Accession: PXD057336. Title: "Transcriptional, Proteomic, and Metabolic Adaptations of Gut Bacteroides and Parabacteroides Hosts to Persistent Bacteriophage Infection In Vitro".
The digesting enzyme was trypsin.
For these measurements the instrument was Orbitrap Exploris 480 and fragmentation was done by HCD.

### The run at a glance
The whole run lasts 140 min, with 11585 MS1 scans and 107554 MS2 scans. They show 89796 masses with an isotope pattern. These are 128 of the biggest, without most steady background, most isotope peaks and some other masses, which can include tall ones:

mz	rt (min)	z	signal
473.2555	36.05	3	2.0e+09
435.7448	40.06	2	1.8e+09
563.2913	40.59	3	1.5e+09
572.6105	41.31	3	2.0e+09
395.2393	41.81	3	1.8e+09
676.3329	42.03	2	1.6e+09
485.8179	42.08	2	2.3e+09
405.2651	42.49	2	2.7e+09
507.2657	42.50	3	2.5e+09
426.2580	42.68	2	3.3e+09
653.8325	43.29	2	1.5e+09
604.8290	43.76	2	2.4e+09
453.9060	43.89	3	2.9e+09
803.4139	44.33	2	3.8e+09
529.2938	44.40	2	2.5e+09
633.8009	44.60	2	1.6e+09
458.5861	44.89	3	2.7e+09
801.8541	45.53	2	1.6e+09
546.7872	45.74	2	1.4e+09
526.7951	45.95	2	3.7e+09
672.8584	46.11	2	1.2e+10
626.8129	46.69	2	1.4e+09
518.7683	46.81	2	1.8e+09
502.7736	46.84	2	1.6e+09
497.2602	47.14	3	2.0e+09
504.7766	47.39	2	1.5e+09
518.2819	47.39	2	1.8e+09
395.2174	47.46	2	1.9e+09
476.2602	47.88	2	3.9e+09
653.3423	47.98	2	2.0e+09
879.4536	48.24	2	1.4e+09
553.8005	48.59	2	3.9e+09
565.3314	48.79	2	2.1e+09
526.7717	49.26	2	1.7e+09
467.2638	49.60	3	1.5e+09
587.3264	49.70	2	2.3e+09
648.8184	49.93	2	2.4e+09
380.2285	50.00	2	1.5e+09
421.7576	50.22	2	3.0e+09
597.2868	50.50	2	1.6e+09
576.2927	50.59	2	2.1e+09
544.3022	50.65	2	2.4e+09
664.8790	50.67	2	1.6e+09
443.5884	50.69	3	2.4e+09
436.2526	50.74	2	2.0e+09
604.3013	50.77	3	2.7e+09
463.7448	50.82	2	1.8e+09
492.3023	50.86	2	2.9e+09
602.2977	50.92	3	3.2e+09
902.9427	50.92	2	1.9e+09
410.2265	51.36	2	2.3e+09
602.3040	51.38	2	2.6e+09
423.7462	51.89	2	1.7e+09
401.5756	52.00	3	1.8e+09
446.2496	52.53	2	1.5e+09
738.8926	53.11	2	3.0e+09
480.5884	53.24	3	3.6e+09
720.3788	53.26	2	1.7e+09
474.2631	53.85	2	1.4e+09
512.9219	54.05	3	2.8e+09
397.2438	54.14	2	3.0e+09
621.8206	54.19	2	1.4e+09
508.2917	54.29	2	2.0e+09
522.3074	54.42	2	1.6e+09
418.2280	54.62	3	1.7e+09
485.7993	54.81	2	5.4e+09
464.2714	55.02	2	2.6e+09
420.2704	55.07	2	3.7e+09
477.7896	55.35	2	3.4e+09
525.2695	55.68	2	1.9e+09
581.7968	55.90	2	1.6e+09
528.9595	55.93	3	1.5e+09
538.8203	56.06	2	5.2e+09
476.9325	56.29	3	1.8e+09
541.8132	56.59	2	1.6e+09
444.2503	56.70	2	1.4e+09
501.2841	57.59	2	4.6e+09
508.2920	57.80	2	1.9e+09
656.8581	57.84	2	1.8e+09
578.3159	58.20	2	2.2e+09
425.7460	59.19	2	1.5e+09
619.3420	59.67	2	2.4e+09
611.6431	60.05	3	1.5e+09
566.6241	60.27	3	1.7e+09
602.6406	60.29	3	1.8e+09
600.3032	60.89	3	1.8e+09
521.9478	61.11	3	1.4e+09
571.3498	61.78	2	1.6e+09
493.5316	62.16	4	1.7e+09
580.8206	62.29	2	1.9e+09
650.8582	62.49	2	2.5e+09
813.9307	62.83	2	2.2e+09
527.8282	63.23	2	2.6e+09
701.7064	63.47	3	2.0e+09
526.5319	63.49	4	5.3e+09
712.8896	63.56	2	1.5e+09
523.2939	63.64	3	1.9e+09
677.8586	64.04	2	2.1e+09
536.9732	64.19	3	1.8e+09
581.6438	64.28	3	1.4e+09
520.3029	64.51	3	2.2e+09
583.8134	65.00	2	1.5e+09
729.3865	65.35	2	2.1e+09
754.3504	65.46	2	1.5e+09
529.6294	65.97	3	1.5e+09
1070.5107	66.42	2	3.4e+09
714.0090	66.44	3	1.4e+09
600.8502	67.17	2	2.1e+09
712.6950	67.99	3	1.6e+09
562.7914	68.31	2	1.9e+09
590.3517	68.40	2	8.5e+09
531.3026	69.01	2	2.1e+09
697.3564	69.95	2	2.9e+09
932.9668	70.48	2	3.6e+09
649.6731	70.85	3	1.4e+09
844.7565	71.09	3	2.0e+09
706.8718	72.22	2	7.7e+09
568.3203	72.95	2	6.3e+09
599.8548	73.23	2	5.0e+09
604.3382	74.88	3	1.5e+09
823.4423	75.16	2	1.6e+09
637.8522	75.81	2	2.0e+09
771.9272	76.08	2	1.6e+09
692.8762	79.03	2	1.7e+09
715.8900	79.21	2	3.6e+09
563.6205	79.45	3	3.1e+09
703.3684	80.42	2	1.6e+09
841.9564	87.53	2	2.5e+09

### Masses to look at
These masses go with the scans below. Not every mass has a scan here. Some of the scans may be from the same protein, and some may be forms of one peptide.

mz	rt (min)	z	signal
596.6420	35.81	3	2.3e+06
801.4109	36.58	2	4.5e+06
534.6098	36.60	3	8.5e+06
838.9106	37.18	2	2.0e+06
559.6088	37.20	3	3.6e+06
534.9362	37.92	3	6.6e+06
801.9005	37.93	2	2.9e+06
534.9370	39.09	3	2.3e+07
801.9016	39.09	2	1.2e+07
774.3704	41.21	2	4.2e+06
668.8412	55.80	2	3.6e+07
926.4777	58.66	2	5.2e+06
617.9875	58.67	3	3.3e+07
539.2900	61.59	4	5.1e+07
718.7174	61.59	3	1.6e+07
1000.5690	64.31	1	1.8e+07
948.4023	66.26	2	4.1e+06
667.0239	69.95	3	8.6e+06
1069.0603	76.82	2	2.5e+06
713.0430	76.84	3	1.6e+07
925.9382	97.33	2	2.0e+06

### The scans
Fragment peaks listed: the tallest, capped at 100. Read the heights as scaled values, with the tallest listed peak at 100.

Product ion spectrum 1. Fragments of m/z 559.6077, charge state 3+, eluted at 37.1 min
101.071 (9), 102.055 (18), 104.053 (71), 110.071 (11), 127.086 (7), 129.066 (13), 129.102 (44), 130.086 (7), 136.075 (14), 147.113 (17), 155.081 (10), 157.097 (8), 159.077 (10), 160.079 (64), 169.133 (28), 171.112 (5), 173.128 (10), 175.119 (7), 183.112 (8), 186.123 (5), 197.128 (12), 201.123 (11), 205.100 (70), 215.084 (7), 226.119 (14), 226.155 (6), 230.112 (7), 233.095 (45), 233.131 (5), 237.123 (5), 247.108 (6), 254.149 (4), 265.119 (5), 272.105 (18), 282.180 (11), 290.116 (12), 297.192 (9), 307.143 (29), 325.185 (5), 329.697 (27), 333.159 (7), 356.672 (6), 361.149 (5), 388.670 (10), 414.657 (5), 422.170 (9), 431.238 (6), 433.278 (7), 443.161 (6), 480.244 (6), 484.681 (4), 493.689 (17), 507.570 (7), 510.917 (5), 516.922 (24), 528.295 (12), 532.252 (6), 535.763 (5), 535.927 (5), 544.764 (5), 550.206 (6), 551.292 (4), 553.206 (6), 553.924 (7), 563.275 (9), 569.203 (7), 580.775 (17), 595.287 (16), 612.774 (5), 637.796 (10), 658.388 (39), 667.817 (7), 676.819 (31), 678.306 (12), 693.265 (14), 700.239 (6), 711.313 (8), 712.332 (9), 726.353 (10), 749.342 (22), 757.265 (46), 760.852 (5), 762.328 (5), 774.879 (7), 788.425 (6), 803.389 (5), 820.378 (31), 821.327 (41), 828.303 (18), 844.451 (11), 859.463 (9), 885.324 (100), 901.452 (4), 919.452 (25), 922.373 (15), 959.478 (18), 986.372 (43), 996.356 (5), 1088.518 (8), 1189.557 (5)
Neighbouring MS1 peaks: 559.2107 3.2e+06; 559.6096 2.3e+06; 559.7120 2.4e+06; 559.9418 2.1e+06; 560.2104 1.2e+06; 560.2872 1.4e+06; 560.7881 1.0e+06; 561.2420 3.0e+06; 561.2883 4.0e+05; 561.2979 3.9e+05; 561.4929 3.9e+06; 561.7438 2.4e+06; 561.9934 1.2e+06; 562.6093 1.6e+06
Interpretation: AGPVYTEN(deam)GEPQTGKK
Posterior probability: 99%
Peak annotations: 147.113 (y(1)); 433.278 (y(4)); 658.388 (y(6)); 329.697 (y(6)++); 844.451 (y(8)); 959.478 (y(9)); 480.244 (y(9)++); 1088.518 (y(10)); 544.764 (y(10)++); 1189.557 (y(11)); 595.287 (y(11)++); 676.819 (y(12)++); 726.353 (y(13)++); 774.879 (y(14)++); 516.922 (y(14)+++); 803.389 (y(15)++); 535.927 (y(15)+++); 129.066 (b(2)); 226.119 (b(3)); 325.185 (b(4)); 129.102 (y(1)-H2O); 130.086 (y(1)-NH3); 535.763 (y(10)-H2O++); 667.817 (y(12)-H2O++); 101.071 (a(2)); 297.192 (a(4)); 102.055 (Imm-E); 136.075 (Imm-Y)

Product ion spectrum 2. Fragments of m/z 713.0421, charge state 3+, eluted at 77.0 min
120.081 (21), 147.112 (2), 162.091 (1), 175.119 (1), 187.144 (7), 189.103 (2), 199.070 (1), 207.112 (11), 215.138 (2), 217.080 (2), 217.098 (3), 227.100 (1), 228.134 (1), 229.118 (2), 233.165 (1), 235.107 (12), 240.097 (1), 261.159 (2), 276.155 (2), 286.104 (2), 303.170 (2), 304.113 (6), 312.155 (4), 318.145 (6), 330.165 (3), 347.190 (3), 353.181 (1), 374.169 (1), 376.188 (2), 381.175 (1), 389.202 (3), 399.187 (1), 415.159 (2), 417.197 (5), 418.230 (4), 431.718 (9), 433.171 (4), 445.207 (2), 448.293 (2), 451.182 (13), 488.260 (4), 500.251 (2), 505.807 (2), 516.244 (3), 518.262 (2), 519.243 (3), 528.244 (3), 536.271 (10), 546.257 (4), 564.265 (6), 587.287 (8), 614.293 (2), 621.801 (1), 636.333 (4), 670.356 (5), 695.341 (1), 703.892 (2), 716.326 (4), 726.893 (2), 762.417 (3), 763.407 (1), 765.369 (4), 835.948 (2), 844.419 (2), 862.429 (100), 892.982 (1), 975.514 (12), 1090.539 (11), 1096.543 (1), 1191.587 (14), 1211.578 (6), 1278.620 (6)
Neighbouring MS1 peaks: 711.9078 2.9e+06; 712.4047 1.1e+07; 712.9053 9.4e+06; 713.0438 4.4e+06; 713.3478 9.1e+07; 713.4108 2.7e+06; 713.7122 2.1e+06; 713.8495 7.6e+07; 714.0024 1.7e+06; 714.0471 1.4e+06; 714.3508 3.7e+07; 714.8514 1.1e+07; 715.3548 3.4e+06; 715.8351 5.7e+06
Interpretation: (pyro)-QQLNFALPEGASIKPNDRR
Posterior probability: 90%
Peak annotations: 175.119 (y(1)); 670.356 (y(12)++); 726.893 (y(13)++); 762.417 (y(14)++); 835.948 (y(15)++); 892.982 (y(16)++); 240.097 (b(2)); 353.181 (b(3)); 614.293 (b(5)); 120.081 (Imm-F)
Probably co-isolated: FSTDLPEFAAAEK (2+, m/z 713.35): 147.112 (y(1)); 235.107 (b(2)); 276.155 (y(2)); 347.190 (y(3)); 418.230 (y(4)); 451.182 (b(4)); 564.265 (b(5)); 636.333 (y(6)); 862.429 (y(8)); 975.514 (y(9)); 1090.539 (y(10)); 1191.587 (y(11)); 1278.620 (y(12))

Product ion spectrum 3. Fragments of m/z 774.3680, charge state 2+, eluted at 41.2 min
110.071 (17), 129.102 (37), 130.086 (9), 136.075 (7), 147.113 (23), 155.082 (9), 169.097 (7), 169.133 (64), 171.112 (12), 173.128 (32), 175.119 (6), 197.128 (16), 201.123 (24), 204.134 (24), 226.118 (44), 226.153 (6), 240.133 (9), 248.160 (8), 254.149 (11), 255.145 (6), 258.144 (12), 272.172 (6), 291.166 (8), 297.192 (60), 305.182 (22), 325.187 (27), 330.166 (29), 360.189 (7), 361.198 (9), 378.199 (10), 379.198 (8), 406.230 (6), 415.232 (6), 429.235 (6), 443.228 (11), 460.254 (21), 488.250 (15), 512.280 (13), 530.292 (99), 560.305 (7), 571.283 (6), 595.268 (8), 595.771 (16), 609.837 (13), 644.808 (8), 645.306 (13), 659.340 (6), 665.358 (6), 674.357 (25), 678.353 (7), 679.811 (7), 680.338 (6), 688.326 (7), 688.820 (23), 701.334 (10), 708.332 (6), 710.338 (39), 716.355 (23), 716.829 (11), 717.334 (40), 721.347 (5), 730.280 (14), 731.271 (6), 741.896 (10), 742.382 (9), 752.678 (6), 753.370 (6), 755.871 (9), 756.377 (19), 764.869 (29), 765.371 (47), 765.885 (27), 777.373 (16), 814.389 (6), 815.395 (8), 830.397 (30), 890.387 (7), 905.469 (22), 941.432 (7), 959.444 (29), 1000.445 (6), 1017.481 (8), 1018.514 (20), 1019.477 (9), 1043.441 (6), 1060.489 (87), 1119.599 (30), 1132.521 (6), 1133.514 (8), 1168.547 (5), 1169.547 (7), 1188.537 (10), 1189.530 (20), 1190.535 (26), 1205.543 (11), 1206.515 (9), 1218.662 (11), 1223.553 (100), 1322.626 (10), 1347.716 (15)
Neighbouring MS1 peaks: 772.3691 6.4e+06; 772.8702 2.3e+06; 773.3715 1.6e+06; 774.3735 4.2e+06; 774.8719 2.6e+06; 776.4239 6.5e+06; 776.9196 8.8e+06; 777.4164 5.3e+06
Compared with scan 1, this peptide measures about 129.08 Da lighter. Shared peaks include scan 1's b(3), b(4) and y(1). Moved by the same mass, divided by the ion's charge: that scan's y(9) to 830.397 (y(8) here), y(10) to 959.444 (y(9) here), y(11) to 1060.489 (y(10) here), y(14)++ to 710.338 (y(13)++ here).
Interpretation: AGPVYTENGEPQTGK
Posterior probability: 99%
Peak annotations: 147.113 (y(1)); 204.134 (y(2)); 305.182 (y(3)); 530.292 (y(5)); 659.340 (y(6)); 716.355 (y(7)); 830.397 (y(8)); 959.444 (y(9)); 1060.489 (y(10)); 1223.553 (y(11)); 1322.626 (y(12)); 710.338 (y(13)++); 226.118 (b(3)); 325.187 (b(4)); 488.250 (b(5)); 129.102 (y(1)-H2O); 130.086 (y(1)-NH3); 415.232 (y(4)-H2O); 512.280 (y(5)-H2O); 941.432 (y(9)-H2O); 1205.543 (y(11)-H2O); 1206.515 (y(11)-NH3); 701.334 (y(13)-H2O++); 571.283 (b(6)-H2O); 1000.445 (b(10)-H2O); 297.192 (a(4)); 460.254 (a(5)); 765.371 (precursor-H2O++); 155.082 (internal-GP); 169.133 (internal-PV-CO); 197.128 (internal-PV); 254.149 (internal-GPV); 360.189 (internal-PVY); 136.075 (Imm-Y)
Probably co-isolated: TVEVTLKNEQGTTK (2+, m/z 774.42): 201.123 (b(2)); 248.160 (y(2)); 330.166 (b(3)); 406.230 (y(4)); 429.235 (b(4)); 777.373 (y(7)); 905.469 (y(8)); 1119.599 (y(10)); 1218.662 (y(11)); 1347.716 (y(12))

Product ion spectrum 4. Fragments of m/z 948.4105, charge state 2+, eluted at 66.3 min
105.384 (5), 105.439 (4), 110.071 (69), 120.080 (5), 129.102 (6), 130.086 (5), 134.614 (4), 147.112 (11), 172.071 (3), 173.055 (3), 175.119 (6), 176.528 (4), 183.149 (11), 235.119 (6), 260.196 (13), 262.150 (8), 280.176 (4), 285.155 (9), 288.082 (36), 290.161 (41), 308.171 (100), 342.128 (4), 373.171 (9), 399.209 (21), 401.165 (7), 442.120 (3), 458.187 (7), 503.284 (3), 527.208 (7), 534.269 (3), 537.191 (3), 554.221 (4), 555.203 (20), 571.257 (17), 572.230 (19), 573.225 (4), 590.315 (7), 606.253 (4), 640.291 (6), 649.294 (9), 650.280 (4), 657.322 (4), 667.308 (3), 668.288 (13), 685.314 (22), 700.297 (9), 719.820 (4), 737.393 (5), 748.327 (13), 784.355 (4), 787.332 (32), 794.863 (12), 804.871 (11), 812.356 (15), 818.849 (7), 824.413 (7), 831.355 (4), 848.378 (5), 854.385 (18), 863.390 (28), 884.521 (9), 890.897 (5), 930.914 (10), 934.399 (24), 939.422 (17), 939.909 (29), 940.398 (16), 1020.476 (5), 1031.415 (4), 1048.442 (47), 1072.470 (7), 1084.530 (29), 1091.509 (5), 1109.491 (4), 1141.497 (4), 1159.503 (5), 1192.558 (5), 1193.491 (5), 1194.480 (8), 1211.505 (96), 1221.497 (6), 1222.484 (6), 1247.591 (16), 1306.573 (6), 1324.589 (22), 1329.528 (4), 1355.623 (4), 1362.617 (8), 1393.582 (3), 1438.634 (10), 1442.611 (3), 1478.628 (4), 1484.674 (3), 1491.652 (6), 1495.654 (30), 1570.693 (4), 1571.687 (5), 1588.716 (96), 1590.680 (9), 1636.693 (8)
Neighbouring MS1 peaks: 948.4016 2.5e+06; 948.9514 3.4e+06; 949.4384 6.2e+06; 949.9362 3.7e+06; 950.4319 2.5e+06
Interpretation: DGDIGNIYNFSEGDHSR
Posterior probability: 99%
Peak annotations: 175.119 (y(1)); 262.150 (y(2)); 399.209 (y(3)); 571.257 (y(5)); 700.297 (y(6)); 787.332 (y(7)); 934.399 (y(8)); 1048.442 (y(9)); 1211.505 (y(10)); 606.253 (y(10)++); 1324.589 (y(11)); 1438.634 (y(12)); 719.820 (y(12)++); 1495.654 (y(13)); 748.327 (y(13)++); 804.871 (y(14)++); 890.897 (y(16)++); 173.055 (b(2)); 288.082 (b(3)); 401.165 (b(4)); 458.187 (b(5)); 572.230 (b(6)); 685.314 (b(7)); 848.378 (b(8)); 1109.491 (b(10)); 1031.415 (y(9)-NH3); 1193.491 (y(10)-H2O); 1194.480 (y(10)-NH3); 1306.573 (y(11)-H2O); 1478.628 (y(13)-NH3); 554.221 (b(6)-H2O); 555.203 (b(6)-NH3); 667.308 (b(7)-H2O); 668.288 (b(7)-NH3); 831.355 (b(8)-NH3); 373.171 (a(4)); 657.322 (a(7)); 172.071 (internal-GN); 285.155 (internal-IGN); 110.071 (Imm-H); 120.080 (Imm-F)
Probably co-isolated: GIHPEDYPYSFSNEIK (2+, m/z 948.44): 147.112 (y(1)); 260.196 (y(2)); 308.171 (b(3)); 503.284 (y(4)); 534.269 (b(5)); 590.315 (y(5)); 649.294 (b(6)); 812.356 (b(7)); 824.413 (y(7)); 1072.470 (b(9)); 1084.530 (y(9)); 1159.503 (b(10)); 1247.591 (y(10)); 1362.617 (y(11)); 1491.652 (y(12)); 1588.716 (y(13)); 1636.693 (b(14))

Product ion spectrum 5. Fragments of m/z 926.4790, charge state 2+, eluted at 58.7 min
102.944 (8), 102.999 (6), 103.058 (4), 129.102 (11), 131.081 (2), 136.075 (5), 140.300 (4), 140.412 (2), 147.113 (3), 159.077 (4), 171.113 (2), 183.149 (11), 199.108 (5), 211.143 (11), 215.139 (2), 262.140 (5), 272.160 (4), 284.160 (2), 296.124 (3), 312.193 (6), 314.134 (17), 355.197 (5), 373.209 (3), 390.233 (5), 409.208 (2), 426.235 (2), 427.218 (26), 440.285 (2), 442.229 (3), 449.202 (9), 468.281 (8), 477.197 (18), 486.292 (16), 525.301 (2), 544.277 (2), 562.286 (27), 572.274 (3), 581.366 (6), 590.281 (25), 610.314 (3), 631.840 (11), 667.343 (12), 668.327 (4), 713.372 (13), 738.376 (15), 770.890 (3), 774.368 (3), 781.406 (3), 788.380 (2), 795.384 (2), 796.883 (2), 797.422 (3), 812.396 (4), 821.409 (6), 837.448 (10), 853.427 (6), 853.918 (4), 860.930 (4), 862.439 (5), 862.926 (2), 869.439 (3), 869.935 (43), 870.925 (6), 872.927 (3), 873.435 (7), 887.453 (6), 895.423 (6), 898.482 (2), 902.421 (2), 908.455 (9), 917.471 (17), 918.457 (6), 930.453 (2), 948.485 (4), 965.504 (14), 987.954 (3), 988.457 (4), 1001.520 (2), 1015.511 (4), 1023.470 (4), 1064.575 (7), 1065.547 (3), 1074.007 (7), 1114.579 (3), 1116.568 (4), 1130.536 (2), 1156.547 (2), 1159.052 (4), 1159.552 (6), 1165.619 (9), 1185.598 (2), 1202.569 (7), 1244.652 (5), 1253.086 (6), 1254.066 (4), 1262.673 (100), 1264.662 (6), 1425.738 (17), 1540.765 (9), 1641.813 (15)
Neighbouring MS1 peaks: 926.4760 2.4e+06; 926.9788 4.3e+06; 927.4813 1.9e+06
Interpretation: LPTDYPTVQVAGGYKDK
Posterior probability: 99%
Peak annotations: 147.113 (y(1)); 262.140 (y(2)); 390.233 (y(3)); 610.314 (y(5)); 667.343 (y(6)); 738.376 (y(7)); 837.448 (y(8)); 965.504 (y(9)); 1064.575 (y(10)); 1165.619 (y(11)); 1262.673 (y(12)); 631.840 (y(12)++); 1425.738 (y(13)); 713.372 (y(13)++); 1540.765 (y(14)); 770.890 (y(14)++); 1641.813 (y(15)); 821.409 (y(15)++); 869.935 (y(16)++); 211.143 (b(2)); 312.193 (b(3)); 427.218 (b(4)); 590.281 (b(5)); 788.380 (b(7)); 887.453 (b(8)); 1015.511 (b(9)); 1114.579 (b(10)); 853.427 (b(16)++); 129.102 (y(1)-H2O); 373.209 (y(3)-NH3); 948.485 (y(9)-NH3); 1244.652 (y(12)-H2O); 812.396 (y(15)-H2O++); 860.930 (y(16)-H2O++); 409.208 (b(4)-H2O); 572.274 (b(5)-H2O); 869.439 (b(8)-H2O); 183.149 (a(2)); 562.286 (a(5)); 917.471 (precursor-H2O++); 171.113 (internal-VA); 199.108 (internal-PT); 296.124 (internal-PTD-H2O); 314.134 (internal-PTD); 426.235 (internal-PTVQ); 477.197 (internal-PTDY); 525.301 (internal-PTVQV); 136.075 (Imm-Y)

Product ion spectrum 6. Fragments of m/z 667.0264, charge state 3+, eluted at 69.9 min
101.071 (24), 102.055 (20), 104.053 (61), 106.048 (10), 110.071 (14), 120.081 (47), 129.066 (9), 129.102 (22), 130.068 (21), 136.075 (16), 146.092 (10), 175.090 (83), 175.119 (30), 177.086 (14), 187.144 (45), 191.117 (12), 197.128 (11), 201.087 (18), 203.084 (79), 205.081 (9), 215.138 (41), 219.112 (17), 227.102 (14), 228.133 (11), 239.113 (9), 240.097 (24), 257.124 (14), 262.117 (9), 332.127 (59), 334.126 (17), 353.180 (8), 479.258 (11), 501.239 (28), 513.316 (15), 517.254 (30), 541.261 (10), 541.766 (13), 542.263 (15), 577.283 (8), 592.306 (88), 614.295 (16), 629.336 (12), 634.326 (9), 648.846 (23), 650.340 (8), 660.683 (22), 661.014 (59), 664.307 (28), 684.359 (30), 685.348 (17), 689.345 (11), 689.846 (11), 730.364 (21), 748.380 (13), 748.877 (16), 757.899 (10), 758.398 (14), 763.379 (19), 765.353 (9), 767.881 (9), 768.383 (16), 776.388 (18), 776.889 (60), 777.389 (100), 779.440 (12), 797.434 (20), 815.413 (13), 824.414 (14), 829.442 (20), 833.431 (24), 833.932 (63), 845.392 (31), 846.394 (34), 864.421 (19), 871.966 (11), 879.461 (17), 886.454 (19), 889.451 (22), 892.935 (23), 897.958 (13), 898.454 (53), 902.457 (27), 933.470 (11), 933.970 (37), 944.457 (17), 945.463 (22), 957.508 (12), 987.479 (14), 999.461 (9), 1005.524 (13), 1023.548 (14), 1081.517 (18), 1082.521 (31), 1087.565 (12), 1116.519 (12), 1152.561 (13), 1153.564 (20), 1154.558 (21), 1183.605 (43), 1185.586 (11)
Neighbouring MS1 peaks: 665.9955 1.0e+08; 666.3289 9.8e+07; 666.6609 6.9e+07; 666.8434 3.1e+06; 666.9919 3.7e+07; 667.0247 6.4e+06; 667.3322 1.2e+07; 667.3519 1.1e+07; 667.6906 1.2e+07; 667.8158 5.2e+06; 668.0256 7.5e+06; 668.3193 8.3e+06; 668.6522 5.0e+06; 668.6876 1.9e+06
Interpretation: QQLNFALPEGASIKPNDR selected as M+1
Posterior probability: 60%
Not ruled out: QQLN(deam)FALPEGASIKPNDR - 25%
Deamidation and a 13C precursor both add about 1 Da.
Peak annotations for the first candidate: 175.119 (y(1)); 501.239 (y(4)); 629.336 (y(5)); 829.442 (y(7)); 957.508 (y(9)); 479.258 (y(9)++); 1183.605 (y(11)); 592.306 (y(11)++); 648.846 (y(12)++); 684.359 (y(13)++); 757.899 (y(14)++); 257.124 (b(2)); 239.113 (b(2)-H2O); 240.097 (b(2)-NH3); 353.180 (b(3)-NH3); 614.295 (b(5)-NH3); 797.434 (b(7)-H2O); 1081.517 (b(10)-NH3); 1152.561 (b(11)-NH3); 101.071 (a(1)); 660.683 (precursor-H2O+++); 661.014 (precursor-NH3+++); 102.055 (Imm-E); 120.081 (Imm-F); 758.398 (y(14)++ 13C); 1082.521 (b(10)-NH3 13C); 1153.564 (b(11)-NH3 13C); 1154.558 (b(11)-NH3 13C2)

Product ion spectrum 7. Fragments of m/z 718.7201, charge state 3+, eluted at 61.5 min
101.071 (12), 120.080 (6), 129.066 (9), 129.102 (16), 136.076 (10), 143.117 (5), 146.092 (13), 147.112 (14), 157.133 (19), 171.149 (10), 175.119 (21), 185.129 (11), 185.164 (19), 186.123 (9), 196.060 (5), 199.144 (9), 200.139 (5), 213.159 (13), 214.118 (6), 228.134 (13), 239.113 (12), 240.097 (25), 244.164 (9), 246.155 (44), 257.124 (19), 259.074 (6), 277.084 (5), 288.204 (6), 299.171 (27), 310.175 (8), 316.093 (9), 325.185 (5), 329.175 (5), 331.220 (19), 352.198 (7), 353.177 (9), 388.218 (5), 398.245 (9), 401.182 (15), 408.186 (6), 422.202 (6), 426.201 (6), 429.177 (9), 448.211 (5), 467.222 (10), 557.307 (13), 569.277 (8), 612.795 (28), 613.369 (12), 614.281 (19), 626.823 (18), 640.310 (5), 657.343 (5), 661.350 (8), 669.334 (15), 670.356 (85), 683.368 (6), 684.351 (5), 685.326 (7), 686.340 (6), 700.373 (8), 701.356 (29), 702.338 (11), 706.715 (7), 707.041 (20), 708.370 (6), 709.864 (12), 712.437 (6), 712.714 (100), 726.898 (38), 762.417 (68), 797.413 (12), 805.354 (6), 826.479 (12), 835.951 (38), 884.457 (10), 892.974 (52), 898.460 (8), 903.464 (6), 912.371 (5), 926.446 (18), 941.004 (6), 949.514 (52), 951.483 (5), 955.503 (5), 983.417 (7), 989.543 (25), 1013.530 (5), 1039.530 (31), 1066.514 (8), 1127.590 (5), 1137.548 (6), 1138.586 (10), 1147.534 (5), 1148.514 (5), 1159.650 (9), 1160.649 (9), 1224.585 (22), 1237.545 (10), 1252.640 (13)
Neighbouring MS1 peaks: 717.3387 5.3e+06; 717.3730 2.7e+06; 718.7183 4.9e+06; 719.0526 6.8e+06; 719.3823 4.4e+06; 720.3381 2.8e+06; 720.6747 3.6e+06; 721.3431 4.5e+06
Compared with scan 2, the neutral mass is about 17.03 Da heavier. Shared peaks include scan 2's y(1), y(12)++, y(13)++, y(14)++, y(15)++ and y(16)++. Shifted by that mass: that scan's b(2) to 257.124.
Interpretation: QQLNFALPEGASIKPNDRR
Posterior probability: 99%
Peak annotations: 175.119 (y(1)); 331.220 (y(2)); 657.343 (y(5)); 329.175 (y(5)++); 557.307 (y(10)++); 670.356 (y(12)++); 726.898 (y(13)++); 762.417 (y(14)++); 835.951 (y(15)++); 892.974 (y(16)++); 949.514 (y(17)++); 257.124 (b(2)); 640.310 (y(5)-NH3); 661.350 (y(12)-H2O++); 884.457 (y(16)-NH3++); 941.004 (y(17)-NH3++); 239.113 (b(2)-H2O); 240.097 (b(2)-NH3); 352.198 (b(3)-H2O); 467.222 (b(4)-NH3); 684.351 (b(6)-H2O); 685.326 (b(6)-NH3); 903.464 (b(17)-H2O++); 101.071 (a(1)); 712.714 (precursor-H2O+++); 129.066 (internal-GA); 157.133 (internal-AL-CO); 185.129 (internal-AL); 200.139 (internal-LN-CO); 228.134 (internal-LN); 120.080 (Imm-F)

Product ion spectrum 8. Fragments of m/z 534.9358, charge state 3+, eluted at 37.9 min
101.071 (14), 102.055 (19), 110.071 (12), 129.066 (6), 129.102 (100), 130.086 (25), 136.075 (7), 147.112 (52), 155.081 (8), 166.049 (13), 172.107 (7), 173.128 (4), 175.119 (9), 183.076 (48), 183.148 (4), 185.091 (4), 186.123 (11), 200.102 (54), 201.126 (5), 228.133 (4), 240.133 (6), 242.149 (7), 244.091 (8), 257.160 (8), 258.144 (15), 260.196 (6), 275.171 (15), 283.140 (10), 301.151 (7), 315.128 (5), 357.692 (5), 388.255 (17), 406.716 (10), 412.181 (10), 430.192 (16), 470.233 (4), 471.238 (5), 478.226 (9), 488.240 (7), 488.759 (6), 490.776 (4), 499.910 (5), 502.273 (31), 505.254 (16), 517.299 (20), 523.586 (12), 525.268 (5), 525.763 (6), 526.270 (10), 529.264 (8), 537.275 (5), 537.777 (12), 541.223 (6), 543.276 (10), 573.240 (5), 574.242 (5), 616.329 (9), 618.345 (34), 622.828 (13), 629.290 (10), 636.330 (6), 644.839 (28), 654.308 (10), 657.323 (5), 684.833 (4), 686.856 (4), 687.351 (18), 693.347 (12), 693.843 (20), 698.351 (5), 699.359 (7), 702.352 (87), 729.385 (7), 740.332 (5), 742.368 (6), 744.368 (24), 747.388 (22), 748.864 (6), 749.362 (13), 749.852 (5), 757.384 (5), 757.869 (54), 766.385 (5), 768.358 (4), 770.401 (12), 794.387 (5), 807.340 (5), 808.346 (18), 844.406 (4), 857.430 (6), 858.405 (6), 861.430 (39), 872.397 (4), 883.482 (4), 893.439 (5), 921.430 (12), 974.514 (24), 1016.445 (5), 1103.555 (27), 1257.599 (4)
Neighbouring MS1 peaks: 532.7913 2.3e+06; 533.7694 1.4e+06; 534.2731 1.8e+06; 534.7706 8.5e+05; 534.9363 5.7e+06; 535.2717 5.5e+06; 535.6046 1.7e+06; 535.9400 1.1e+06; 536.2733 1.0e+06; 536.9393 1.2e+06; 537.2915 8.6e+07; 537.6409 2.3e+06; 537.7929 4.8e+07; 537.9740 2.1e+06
Interpretation: AQN(deam)GKEINETELQK
Posterior probability: 99%
Peak annotations: 147.112 (y(1)); 275.171 (y(2)); 388.255 (y(3)); 517.299 (y(4)); 618.345 (y(5)); 747.388 (y(6)); 861.430 (y(7)); 974.514 (y(8)); 1103.555 (y(9)); 616.329 (y(10)++); 644.839 (y(11)++); 702.352 (y(12)++); 766.385 (y(13)++); 200.102 (b(2)); 315.128 (b(3)); 629.290 (b(6)); 742.368 (b(7)); 129.102 (y(1)-H2O); 130.086 (y(1)-NH3); 257.160 (y(2)-H2O); 258.144 (y(2)-NH3); 844.406 (y(7)-NH3); 543.276 (y(9)-H2O++); 636.330 (y(11)-NH3++); 693.347 (y(12)-H2O++); 693.843 (y(12)-NH3++); 757.384 (y(13)-H2O++); 757.869 (y(13)-NH3++); 183.076 (b(2)-NH3); 172.107 (a(2)); 529.264 (precursor-NH3+++); 186.123 (internal-GK); 228.133 (internal-IN); 242.149 (internal-LQ); 244.091 (internal-QN(deam)); 301.151 (internal-N(deam)GK); 430.192 (internal-N(deam)GKE); 101.071 (Imm-Q); 102.055 (Imm-E)

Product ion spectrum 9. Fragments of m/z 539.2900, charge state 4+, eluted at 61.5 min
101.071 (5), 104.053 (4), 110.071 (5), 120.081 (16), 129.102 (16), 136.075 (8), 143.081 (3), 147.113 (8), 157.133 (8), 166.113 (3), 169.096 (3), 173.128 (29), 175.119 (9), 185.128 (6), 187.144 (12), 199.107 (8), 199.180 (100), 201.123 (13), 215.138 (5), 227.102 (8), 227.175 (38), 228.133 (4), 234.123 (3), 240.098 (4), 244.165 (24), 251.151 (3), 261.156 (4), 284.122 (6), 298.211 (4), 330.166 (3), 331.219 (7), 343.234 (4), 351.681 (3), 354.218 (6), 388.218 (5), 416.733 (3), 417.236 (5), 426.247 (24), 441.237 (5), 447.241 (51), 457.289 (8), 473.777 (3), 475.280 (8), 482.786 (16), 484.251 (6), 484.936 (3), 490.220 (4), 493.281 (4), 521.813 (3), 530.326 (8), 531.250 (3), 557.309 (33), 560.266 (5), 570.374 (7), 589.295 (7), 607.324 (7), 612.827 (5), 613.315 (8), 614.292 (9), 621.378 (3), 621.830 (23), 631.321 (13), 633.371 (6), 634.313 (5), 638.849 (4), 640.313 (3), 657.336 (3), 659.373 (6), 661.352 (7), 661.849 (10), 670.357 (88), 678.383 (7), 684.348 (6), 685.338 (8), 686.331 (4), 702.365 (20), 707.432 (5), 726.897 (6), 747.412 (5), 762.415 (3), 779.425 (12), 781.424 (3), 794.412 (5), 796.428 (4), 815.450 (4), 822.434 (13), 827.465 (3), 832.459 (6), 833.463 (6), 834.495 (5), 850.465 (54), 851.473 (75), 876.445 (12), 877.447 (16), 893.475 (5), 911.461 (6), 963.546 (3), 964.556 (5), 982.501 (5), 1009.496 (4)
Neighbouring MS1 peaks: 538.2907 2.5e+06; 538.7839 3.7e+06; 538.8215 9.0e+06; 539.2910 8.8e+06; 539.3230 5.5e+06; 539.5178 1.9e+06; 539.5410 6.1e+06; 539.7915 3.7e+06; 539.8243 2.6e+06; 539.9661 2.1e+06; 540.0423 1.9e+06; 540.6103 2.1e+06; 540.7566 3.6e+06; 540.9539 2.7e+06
The same neutral mass as scan 7, at another charge and at about the same time. The peaks in common include that scan's y(1), y(2), y(5), y(10)++, y(12)++, y(13)++ and y(14)++.
Interpretation: QQLNFALPEGASIKPNDRR
Posterior probability: 99%
Peak annotations: 175.119 (y(1)); 331.219 (y(2)); 166.113 (y(2)++); 657.336 (y(5)); 493.281 (y(8)++); 557.309 (y(10)++); 621.830 (y(11)++); 670.357 (y(12)++); 447.241 (y(12)+++); 726.897 (y(13)++); 484.936 (y(13)+++); 762.415 (y(14)++); 484.251 (b(4)); 631.321 (b(5)); 640.313 (y(5)-NH3); 612.827 (y(11)-H2O++); 661.352 (y(12)-H2O++); 661.849 (y(12)-NH3++); 240.098 (b(2)-NH3); 613.315 (b(5)-H2O); 614.292 (b(5)-NH3); 684.348 (b(6)-H2O); 101.071 (a(1)); 284.122 (internal-PEG); 120.081 (Imm-F)
Probably co-isolated: LIATATYVPK (2+, m/z 538.82): 147.113 (y(1)); 227.175 (b(2)); 244.165 (y(2)); 298.211 (b(3)); 343.234 (y(3)); 678.383 (y(6)); 779.425 (y(7)); 850.465 (y(8)); 963.546 (y(9))

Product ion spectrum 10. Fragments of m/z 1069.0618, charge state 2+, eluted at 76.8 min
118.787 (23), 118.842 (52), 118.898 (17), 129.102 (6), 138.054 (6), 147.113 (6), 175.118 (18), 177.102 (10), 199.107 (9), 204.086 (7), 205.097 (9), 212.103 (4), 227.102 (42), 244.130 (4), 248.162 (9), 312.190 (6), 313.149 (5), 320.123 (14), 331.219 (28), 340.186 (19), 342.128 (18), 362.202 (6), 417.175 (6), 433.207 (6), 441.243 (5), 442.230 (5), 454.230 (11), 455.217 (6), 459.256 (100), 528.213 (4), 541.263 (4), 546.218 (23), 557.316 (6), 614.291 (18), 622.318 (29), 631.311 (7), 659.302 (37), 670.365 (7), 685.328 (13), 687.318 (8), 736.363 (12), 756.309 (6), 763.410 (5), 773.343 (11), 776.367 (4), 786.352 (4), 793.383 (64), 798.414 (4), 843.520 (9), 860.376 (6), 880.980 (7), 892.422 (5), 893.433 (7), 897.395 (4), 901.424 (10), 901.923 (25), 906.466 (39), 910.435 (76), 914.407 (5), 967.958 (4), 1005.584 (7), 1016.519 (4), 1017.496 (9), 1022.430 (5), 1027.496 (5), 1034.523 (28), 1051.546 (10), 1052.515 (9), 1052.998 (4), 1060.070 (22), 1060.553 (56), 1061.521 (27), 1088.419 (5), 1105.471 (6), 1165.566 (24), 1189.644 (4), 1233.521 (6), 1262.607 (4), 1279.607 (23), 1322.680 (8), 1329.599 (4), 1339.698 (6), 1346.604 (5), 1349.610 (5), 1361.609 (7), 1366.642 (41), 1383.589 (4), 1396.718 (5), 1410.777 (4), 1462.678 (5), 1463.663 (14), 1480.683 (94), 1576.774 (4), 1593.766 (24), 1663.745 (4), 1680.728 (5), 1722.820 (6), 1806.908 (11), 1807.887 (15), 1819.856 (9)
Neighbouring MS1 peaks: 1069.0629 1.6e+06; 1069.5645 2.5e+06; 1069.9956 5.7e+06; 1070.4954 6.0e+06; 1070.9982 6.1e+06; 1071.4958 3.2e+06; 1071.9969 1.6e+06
Relative to scan 9, this peptide measures about 17.02 Da lighter. The peaks in common include scan 9's y(1) and y(2). Shifted by that mass: scan 9's b(5) to 614.291.
Interpretation: (pyro)-QQLNFALPEGASIKPNDRR
Posterior probability: 90%
Peak annotations: 175.118 (y(1)); 331.219 (y(2)); 1339.698 (y(12)); 614.291 (b(5)); 685.328 (b(6)); 798.414 (b(7)); 1806.908 (b(17)); 1322.680 (y(12)-NH3); 212.103 (a(2)); 1060.553 (precursor-NH3++)
Probably co-isolated: GFDPEINSNMQLGNYPNTK (2+, m/z 1069.99): 147.113 (y(1)); 205.097 (b(2)); 248.162 (y(2)); 320.123 (b(3)); 362.202 (y(3)); 417.175 (b(4)); 459.256 (y(4)); 546.218 (b(5)); 622.318 (y(5)); 659.302 (b(6)); 736.363 (y(6)); 773.343 (b(7)); 793.383 (y(7)); 860.376 (b(8)); 906.466 (y(8)); 1034.523 (y(9)); 1165.566 (y(10)); 1233.521 (b(11)); 1279.607 (y(11)); 1346.604 (b(12)); 1366.642 (y(12)); 1480.683 (y(13)); 1593.766 (y(14)); 1680.728 (b(15)); 1819.856 (y(16))

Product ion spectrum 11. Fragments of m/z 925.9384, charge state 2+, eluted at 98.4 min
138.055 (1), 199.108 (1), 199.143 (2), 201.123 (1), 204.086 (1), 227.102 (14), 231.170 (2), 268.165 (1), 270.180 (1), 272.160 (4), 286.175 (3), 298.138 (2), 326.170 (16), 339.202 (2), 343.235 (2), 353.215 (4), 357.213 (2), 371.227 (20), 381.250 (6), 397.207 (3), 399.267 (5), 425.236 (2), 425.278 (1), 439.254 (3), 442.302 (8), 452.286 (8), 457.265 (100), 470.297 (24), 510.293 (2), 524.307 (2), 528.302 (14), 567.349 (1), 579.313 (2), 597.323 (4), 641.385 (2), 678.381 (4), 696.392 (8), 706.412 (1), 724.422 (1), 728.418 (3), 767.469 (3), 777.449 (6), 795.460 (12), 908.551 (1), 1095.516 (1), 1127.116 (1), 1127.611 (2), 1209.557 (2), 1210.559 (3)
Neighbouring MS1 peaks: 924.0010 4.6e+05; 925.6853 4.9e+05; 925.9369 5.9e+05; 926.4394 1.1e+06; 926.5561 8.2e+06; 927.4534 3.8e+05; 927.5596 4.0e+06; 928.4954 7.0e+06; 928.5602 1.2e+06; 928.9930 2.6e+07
Interpretation: unidentified

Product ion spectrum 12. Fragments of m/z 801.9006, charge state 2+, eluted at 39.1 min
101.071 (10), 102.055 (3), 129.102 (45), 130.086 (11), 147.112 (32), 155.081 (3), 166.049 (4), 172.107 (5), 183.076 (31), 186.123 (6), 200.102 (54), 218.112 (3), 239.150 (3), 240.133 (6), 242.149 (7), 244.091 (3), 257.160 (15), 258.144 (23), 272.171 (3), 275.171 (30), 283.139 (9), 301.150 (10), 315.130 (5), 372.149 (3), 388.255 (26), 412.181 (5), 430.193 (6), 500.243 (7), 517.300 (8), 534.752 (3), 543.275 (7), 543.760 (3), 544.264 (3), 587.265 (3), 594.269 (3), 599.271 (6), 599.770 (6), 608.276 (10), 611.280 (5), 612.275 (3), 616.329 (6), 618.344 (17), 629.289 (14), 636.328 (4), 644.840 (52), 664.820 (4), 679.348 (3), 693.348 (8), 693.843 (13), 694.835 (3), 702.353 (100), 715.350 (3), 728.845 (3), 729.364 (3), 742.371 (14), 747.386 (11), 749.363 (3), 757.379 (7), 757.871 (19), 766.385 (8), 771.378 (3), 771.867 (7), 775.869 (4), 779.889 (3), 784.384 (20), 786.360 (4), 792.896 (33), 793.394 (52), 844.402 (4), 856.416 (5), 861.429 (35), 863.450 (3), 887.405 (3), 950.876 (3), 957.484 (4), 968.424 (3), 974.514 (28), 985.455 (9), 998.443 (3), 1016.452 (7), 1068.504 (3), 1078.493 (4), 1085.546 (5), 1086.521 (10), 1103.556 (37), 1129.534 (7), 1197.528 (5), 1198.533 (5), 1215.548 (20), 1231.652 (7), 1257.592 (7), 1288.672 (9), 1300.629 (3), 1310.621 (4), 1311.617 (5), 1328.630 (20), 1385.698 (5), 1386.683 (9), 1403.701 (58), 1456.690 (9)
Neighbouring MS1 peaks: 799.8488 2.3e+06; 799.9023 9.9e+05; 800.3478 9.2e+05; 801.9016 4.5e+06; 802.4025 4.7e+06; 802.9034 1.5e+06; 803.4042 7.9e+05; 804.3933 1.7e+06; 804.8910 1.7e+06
Same neutral mass as scan 8, in a different charge state. The peaks in common include that scan's y(6), y(7), y(8), y(9), y(10)++, y(11)++, y(12)++ and y(13)++.
Interpretation: AQN(deam)GKEINETELQK
Posterior probability: 99%
Peak annotations: 147.112 (y(1)); 275.171 (y(2)); 388.255 (y(3)); 517.300 (y(4)); 618.344 (y(5)); 747.386 (y(6)); 861.429 (y(7)); 974.514 (y(8)); 1103.556 (y(9)); 1231.652 (y(10)); 616.329 (y(10)++); 1288.672 (y(11)); 644.840 (y(11)++); 1403.701 (y(12)); 702.353 (y(12)++); 766.385 (y(13)++); 200.102 (b(2)); 315.130 (b(3)); 372.149 (b(4)); 500.243 (b(5)); 629.289 (b(6)); 742.371 (b(7)); 856.416 (b(8)); 985.455 (b(9)); 543.760 (b(10)++); 1215.548 (b(11)); 608.276 (b(11)++); 1328.630 (b(12)); 664.820 (b(12)++); 1456.690 (b(13)); 728.845 (b(13)++); 129.102 (y(1)-H2O); 130.086 (y(1)-NH3); 257.160 (y(2)-H2O); 258.144 (y(2)-NH3); 844.402 (y(7)-NH3); 957.484 (y(8)-NH3); 1085.546 (y(9)-H2O); 543.275 (y(9)-H2O++); 636.328 (y(11)-NH3++); 1385.698 (y(12)-H2O); 1386.683 (y(12)-NH3); 693.348 (y(12)-H2O++); 693.843 (y(12)-NH3++); 757.379 (y(13)-H2O++); 757.871 (y(13)-NH3++); 183.076 (b(2)-NH3); 611.280 (b(6)-H2O); 968.424 (b(9)-NH3); 1068.504 (b(10)-H2O); 534.752 (b(10)-H2O++); 1197.528 (b(11)-H2O); 599.271 (b(11)-H2O++); 599.770 (b(11)-NH3++); 1310.621 (b(12)-H2O); 172.107 (a(2)); 1300.629 (a(12)); 792.896 (precursor-H2O++); 793.394 (precursor-NH3++); 186.123 (internal-GK); 242.149 (internal-LQ); 244.091 (internal-QN(deam)); 301.150 (internal-N(deam)GK); 430.193 (internal-N(deam)GKE); 101.071 (Imm-Q); 102.055 (Imm-E); 544.264 (b(10)++ 13C); 1198.533 (b(11)-H2O 13C); 1311.617 (b(12)-H2O 13C)

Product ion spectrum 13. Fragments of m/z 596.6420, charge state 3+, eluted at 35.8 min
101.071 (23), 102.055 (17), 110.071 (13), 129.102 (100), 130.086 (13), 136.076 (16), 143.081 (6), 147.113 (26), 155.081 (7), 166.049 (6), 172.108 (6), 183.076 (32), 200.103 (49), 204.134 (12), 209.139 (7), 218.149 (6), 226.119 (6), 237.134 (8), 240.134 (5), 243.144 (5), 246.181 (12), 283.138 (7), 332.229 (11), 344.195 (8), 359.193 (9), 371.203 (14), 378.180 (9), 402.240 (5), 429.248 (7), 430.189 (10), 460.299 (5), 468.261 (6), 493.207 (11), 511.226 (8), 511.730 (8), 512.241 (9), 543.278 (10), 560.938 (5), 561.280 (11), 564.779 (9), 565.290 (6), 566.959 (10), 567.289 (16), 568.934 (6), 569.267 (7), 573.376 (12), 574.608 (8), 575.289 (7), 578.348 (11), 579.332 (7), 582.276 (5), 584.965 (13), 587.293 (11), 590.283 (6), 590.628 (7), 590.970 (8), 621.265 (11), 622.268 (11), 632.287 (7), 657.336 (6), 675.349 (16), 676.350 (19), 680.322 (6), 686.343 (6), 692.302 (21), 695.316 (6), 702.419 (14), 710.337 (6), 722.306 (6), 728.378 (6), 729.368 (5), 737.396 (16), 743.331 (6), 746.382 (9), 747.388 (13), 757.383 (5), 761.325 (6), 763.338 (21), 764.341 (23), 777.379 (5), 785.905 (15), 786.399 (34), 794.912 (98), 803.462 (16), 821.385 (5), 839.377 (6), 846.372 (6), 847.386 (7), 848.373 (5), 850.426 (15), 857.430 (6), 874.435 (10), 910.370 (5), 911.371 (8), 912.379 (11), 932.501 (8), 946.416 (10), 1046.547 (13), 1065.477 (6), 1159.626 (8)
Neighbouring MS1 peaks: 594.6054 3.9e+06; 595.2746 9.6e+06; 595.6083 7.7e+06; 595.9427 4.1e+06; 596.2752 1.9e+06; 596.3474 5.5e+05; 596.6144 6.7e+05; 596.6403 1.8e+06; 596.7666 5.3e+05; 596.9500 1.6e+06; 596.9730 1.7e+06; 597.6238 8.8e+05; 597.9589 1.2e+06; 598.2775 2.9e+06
Relative to scan 12, the neutral mass is about 185.12 Da heavier. Recurring here: that scan's b(2) and y(1). Shifted by that mass: scan 12's y(3) to 573.376 (y(5) here), y(4) to 702.419 (y(6) here), y(5) to 803.462 (y(7) here), y(6) to 932.501 (y(8) here), y(7) to 1046.547 (y(9) here).
Interpretation: AQN(deam)GKEINETELQKGK
Posterior probability: 90%
Peak annotations: 147.113 (y(1)); 204.134 (y(2)); 332.229 (y(3)); 573.376 (y(5)); 702.419 (y(6)); 803.462 (y(7)); 932.501 (y(8)); 1046.547 (y(9)); 1159.626 (y(10)); 737.396 (y(13)++); 794.912 (y(14)++); 200.103 (b(2)); 129.102 (y(1)-H2O); 130.086 (y(1)-NH3); 785.905 (y(14)-H2O++); 786.399 (y(14)-NH3++); 850.426 (y(15)-NH3++); 183.076 (b(2)-NH3); 172.108 (a(2)); 590.970 (precursor-NH3+++); 101.071 (Imm-Q); 102.055 (Imm-E)

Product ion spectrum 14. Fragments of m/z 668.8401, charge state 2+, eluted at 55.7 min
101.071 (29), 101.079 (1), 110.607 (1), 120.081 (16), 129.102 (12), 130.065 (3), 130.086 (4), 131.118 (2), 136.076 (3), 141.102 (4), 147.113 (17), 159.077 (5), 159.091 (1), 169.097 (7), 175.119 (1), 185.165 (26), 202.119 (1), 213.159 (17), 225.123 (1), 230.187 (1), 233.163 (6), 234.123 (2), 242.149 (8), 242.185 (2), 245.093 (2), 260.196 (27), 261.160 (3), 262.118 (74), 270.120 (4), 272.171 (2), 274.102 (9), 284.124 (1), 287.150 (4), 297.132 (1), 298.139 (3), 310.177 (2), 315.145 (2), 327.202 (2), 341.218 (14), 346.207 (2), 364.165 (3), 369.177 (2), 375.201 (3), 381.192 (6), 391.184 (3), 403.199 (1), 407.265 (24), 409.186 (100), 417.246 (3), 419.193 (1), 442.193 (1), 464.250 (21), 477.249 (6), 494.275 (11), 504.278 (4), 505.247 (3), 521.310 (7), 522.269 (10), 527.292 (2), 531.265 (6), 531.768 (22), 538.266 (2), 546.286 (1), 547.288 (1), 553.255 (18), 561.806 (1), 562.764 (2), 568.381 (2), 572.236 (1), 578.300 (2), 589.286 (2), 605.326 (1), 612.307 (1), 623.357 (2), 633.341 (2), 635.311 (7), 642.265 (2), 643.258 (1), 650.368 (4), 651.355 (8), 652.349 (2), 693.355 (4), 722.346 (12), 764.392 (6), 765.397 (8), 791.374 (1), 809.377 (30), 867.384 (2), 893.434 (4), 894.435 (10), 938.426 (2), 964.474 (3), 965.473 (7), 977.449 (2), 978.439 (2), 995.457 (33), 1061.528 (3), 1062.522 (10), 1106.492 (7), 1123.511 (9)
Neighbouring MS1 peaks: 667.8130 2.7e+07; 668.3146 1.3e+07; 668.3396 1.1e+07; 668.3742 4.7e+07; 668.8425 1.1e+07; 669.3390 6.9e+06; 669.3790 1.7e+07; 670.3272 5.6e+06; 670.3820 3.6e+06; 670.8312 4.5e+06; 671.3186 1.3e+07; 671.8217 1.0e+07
Interpretation: VLQWSSGNPGYK selected as M+1
Posterior probability: 99%
Peak annotations: 147.113 (y(1)); 310.177 (y(2)); 464.250 (y(4)); 635.311 (y(6)); 722.346 (y(7)); 809.377 (y(8)); 995.457 (y(9)); 1123.511 (y(10)); 213.159 (b(2)); 341.218 (b(3)); 527.292 (b(4)); 129.102 (y(1)-H2O); 130.086 (y(1)-NH3); 791.374 (y(8)-H2O); 977.449 (y(9)-H2O); 978.439 (y(9)-NH3); 1106.492 (y(10)-NH3); 553.255 (y(10)-H2O++); 185.165 (a(2)); 101.071 (Imm-Q); 136.076 (Imm-Y); 159.091 (Imm-W)

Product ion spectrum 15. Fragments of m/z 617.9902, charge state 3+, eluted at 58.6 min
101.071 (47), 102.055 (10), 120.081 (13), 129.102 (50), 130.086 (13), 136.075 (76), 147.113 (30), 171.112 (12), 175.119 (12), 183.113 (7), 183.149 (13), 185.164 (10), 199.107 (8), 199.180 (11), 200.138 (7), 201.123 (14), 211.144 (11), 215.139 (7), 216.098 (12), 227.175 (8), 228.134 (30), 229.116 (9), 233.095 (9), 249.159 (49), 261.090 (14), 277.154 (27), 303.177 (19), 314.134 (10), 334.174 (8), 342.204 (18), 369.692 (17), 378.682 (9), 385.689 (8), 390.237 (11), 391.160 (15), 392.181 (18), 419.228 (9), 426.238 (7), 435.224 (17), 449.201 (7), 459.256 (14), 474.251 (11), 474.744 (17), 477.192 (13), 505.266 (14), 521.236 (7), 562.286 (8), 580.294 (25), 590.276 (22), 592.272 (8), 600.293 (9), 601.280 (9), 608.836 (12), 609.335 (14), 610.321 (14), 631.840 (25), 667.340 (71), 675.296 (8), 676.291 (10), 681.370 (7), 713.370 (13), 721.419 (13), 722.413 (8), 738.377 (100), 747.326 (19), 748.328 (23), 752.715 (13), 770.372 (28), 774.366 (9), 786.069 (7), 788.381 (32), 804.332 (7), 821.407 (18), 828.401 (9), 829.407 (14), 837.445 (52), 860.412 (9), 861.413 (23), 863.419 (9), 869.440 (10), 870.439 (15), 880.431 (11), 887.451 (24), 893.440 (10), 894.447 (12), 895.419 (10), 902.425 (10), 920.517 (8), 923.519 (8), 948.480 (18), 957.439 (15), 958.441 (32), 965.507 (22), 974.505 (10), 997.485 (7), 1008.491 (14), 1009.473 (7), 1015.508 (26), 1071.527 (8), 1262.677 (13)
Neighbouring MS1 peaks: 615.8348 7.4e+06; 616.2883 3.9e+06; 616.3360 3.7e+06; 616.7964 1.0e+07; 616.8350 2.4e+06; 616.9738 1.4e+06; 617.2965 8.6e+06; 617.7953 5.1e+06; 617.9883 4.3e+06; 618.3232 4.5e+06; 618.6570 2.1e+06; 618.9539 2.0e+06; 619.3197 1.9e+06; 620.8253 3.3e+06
Same neutral mass as scan 5, at another charge and at about the same time. Shared peaks include that scan's y(6), y(7), y(8), y(9), y(12), y(12)++, y(13)++ and y(15)++.
Interpretation: LPTDYPTVQVAGGYKDK
Posterior probability: 99%
Peak annotations: 147.113 (y(1)); 390.237 (y(3)); 277.154 (y(4)++); 610.321 (y(5)); 667.340 (y(6)); 334.174 (y(6)++); 738.377 (y(7)); 369.692 (y(7)++); 837.445 (y(8)); 419.228 (y(8)++); 965.507 (y(9)); 1262.677 (y(12)); 631.840 (y(12)++); 713.370 (y(13)++); 821.407 (y(15)++); 580.294 (y(16)+++); 211.144 (b(2)); 590.276 (b(5)); 788.381 (b(7)); 887.451 (b(8)); 1015.508 (b(9)); 129.102 (y(1)-H2O); 130.086 (y(1)-NH3); 948.480 (y(9)-NH3); 474.251 (y(9)-H2O++); 474.744 (y(9)-NH3++); 770.372 (b(7)-H2O); 869.440 (b(8)-H2O); 183.149 (a(2)); 562.286 (a(5)); 171.112 (internal-VA); 183.113 (internal-TV-H2O); 199.107 (internal-PT); 200.138 (internal-VQ-CO); 201.123 (internal-TV); 228.134 (internal-VQ); 314.134 (internal-PTD); 426.238 (internal-PTVQ); 675.296 (internal-PTDYPT); 101.071 (Imm-Q); 136.075 (Imm-Y)

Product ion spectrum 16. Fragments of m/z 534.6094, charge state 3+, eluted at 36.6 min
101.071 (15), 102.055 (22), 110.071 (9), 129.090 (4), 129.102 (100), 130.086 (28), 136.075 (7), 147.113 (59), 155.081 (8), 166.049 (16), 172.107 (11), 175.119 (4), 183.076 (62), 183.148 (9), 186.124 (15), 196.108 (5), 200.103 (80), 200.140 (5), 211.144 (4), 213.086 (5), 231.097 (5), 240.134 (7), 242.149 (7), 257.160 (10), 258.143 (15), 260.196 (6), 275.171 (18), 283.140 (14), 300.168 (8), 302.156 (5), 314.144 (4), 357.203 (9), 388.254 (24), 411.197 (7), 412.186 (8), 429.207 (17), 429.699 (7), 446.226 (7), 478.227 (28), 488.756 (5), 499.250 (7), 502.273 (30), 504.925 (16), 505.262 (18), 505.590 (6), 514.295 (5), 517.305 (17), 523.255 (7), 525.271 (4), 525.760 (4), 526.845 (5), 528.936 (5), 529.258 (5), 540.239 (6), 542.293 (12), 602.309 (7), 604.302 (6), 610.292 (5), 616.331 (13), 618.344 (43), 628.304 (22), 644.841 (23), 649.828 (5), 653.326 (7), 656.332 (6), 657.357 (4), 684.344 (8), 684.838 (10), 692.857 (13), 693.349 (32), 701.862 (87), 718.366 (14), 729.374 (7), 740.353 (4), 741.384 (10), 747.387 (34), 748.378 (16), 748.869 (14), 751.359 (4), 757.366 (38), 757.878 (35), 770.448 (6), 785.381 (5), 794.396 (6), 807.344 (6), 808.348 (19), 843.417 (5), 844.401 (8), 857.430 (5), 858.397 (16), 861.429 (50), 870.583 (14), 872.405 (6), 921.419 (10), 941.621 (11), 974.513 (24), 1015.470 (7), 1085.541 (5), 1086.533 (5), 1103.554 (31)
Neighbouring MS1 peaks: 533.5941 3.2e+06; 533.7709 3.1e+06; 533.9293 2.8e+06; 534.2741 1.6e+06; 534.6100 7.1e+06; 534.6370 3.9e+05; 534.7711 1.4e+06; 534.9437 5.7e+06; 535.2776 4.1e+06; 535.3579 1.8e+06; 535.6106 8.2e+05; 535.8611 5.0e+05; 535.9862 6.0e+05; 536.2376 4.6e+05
Relative to scan 8, the neutral mass is about 0.98 Da lighter. Recurring here: that scan's y(3), y(5), y(6), y(7), y(8), y(9), y(10)++ and y(11)++. Moved by the same mass, divided by the ion's charge: scan 8's b(3) to 314.144, b(6) to 628.304, b(7) to 741.384, y(12)++ to 701.862.
Interpretation: AQNGKEINETELQK
Posterior probability: 99%
Peak annotations: 147.113 (y(1)); 275.171 (y(2)); 388.254 (y(3)); 618.344 (y(5)); 747.387 (y(6)); 861.429 (y(7)); 974.513 (y(8)); 1103.554 (y(9)); 616.331 (y(10)++); 644.841 (y(11)++); 701.862 (y(12)++); 200.103 (b(2)); 314.144 (b(3)); 628.304 (b(6)); 741.384 (b(7)); 129.102 (y(1)-H2O); 130.086 (y(1)-NH3); 257.160 (y(2)-H2O); 258.143 (y(2)-NH3); 729.374 (y(6)-H2O); 843.417 (y(7)-H2O); 844.401 (y(7)-NH3); 1086.533 (y(9)-NH3); 692.857 (y(12)-H2O++); 693.349 (y(12)-NH3++); 183.076 (b(2)-NH3); 610.292 (b(6)-H2O); 172.107 (a(2)); 528.936 (precursor-NH3+++); 186.124 (internal-GK); 213.086 (internal-ET-H2O); 231.097 (internal-ET); 242.149 (internal-LQ); 300.168 (internal-NGK); 429.207 (internal-NGKE); 101.071 (Imm-Q); 102.055 (Imm-E)

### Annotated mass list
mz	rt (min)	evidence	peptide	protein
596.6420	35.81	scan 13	AQN(deam)GKEINETELQKGK	Putative carbohydrate metabolism domain-containing protein (A0A3E4KZG6)
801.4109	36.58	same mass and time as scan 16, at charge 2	AQNGKEINETELQK	Putative carbohydrate metabolism domain-containing protein (A0A3E4KZG6)
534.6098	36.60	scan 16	AQNGKEINETELQK	Putative carbohydrate metabolism domain-containing protein (A0A3E4KZG6)
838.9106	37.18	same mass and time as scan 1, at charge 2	AGPVYTEN(deam)GEPQTGKK	Putative carbohydrate metabolism domain-containing protein (A0A3E4KZG6)
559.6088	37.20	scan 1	AGPVYTEN(deam)GEPQTGKK	Putative carbohydrate metabolism domain-containing protein (A0A3E4KZG6)
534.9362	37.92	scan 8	AQN(deam)GKEINETELQK	Putative carbohydrate metabolism domain-containing protein (A0A3E4KZG6)
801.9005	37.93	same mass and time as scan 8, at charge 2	AQN(deam)GKEINETELQK	Putative carbohydrate metabolism domain-containing protein (A0A3E4KZG6)
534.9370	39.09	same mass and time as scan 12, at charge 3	AQN(deam)GKEINETELQK	Putative carbohydrate metabolism domain-containing protein (A0A3E4KZG6)
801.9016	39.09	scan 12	AQN(deam)GKEINETELQK	Putative carbohydrate metabolism domain-containing protein (A0A3E4KZG6)
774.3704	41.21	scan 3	AGPVYTENGEPQTGK	Putative carbohydrate metabolism domain-containing protein (A0A3E4KZG6)
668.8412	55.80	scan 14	VLQWSSGNPGYK selected as M+1	Putative carbohydrate metabolism domain-containing protein (A0A3E4KZG6)
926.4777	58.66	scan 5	LPTDYPTVQVAGGYKDK	Putative carbohydrate metabolism domain-containing protein (A0A3E4KZG6)
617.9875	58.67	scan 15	LPTDYPTVQVAGGYKDK	Putative carbohydrate metabolism domain-containing protein (A0A3E4KZG6)
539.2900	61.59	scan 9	QQLNFALPEGASIKPNDRR	Putative carbohydrate metabolism domain-containing protein (A0A3E4KZG6)
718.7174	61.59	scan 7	QQLNFALPEGASIKPNDRR	Putative carbohydrate metabolism domain-containing protein (A0A3E4KZG6)
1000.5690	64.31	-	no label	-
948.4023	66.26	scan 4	DGDIGNIYNFSEGDHSR	Putative carbohydrate metabolism domain-containing protein (A0A3E4KZG6)
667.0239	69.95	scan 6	QQLNFALPEGASIKPNDR selected as M+1 (uncertain)	Putative carbohydrate metabolism domain-containing protein (A0A3E4KZG6)
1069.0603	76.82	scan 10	(pyro)-QQLNFALPEGASIKPNDRR	Putative carbohydrate metabolism domain-containing protein (A0A3E4KZG6)
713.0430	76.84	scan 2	(pyro)-QQLNFALPEGASIKPNDRR	Putative carbohydrate metabolism domain-containing protein (A0A3E4KZG6)
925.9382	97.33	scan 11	no label	-

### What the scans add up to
- Scans 1, 2, 3, 4, 5, 6, 7, 8, 9, 10, 12, 13, 14, 15 and 16: 9 peptides of Putative carbohydrate metabolism domain-containing protein (DWX27_18910, A0A3E4KZG6, Bacteroides intestinalis). These scans cover residues 64-99, 157-168, 175-191, 255-270 and 326-341 of its 377 residues.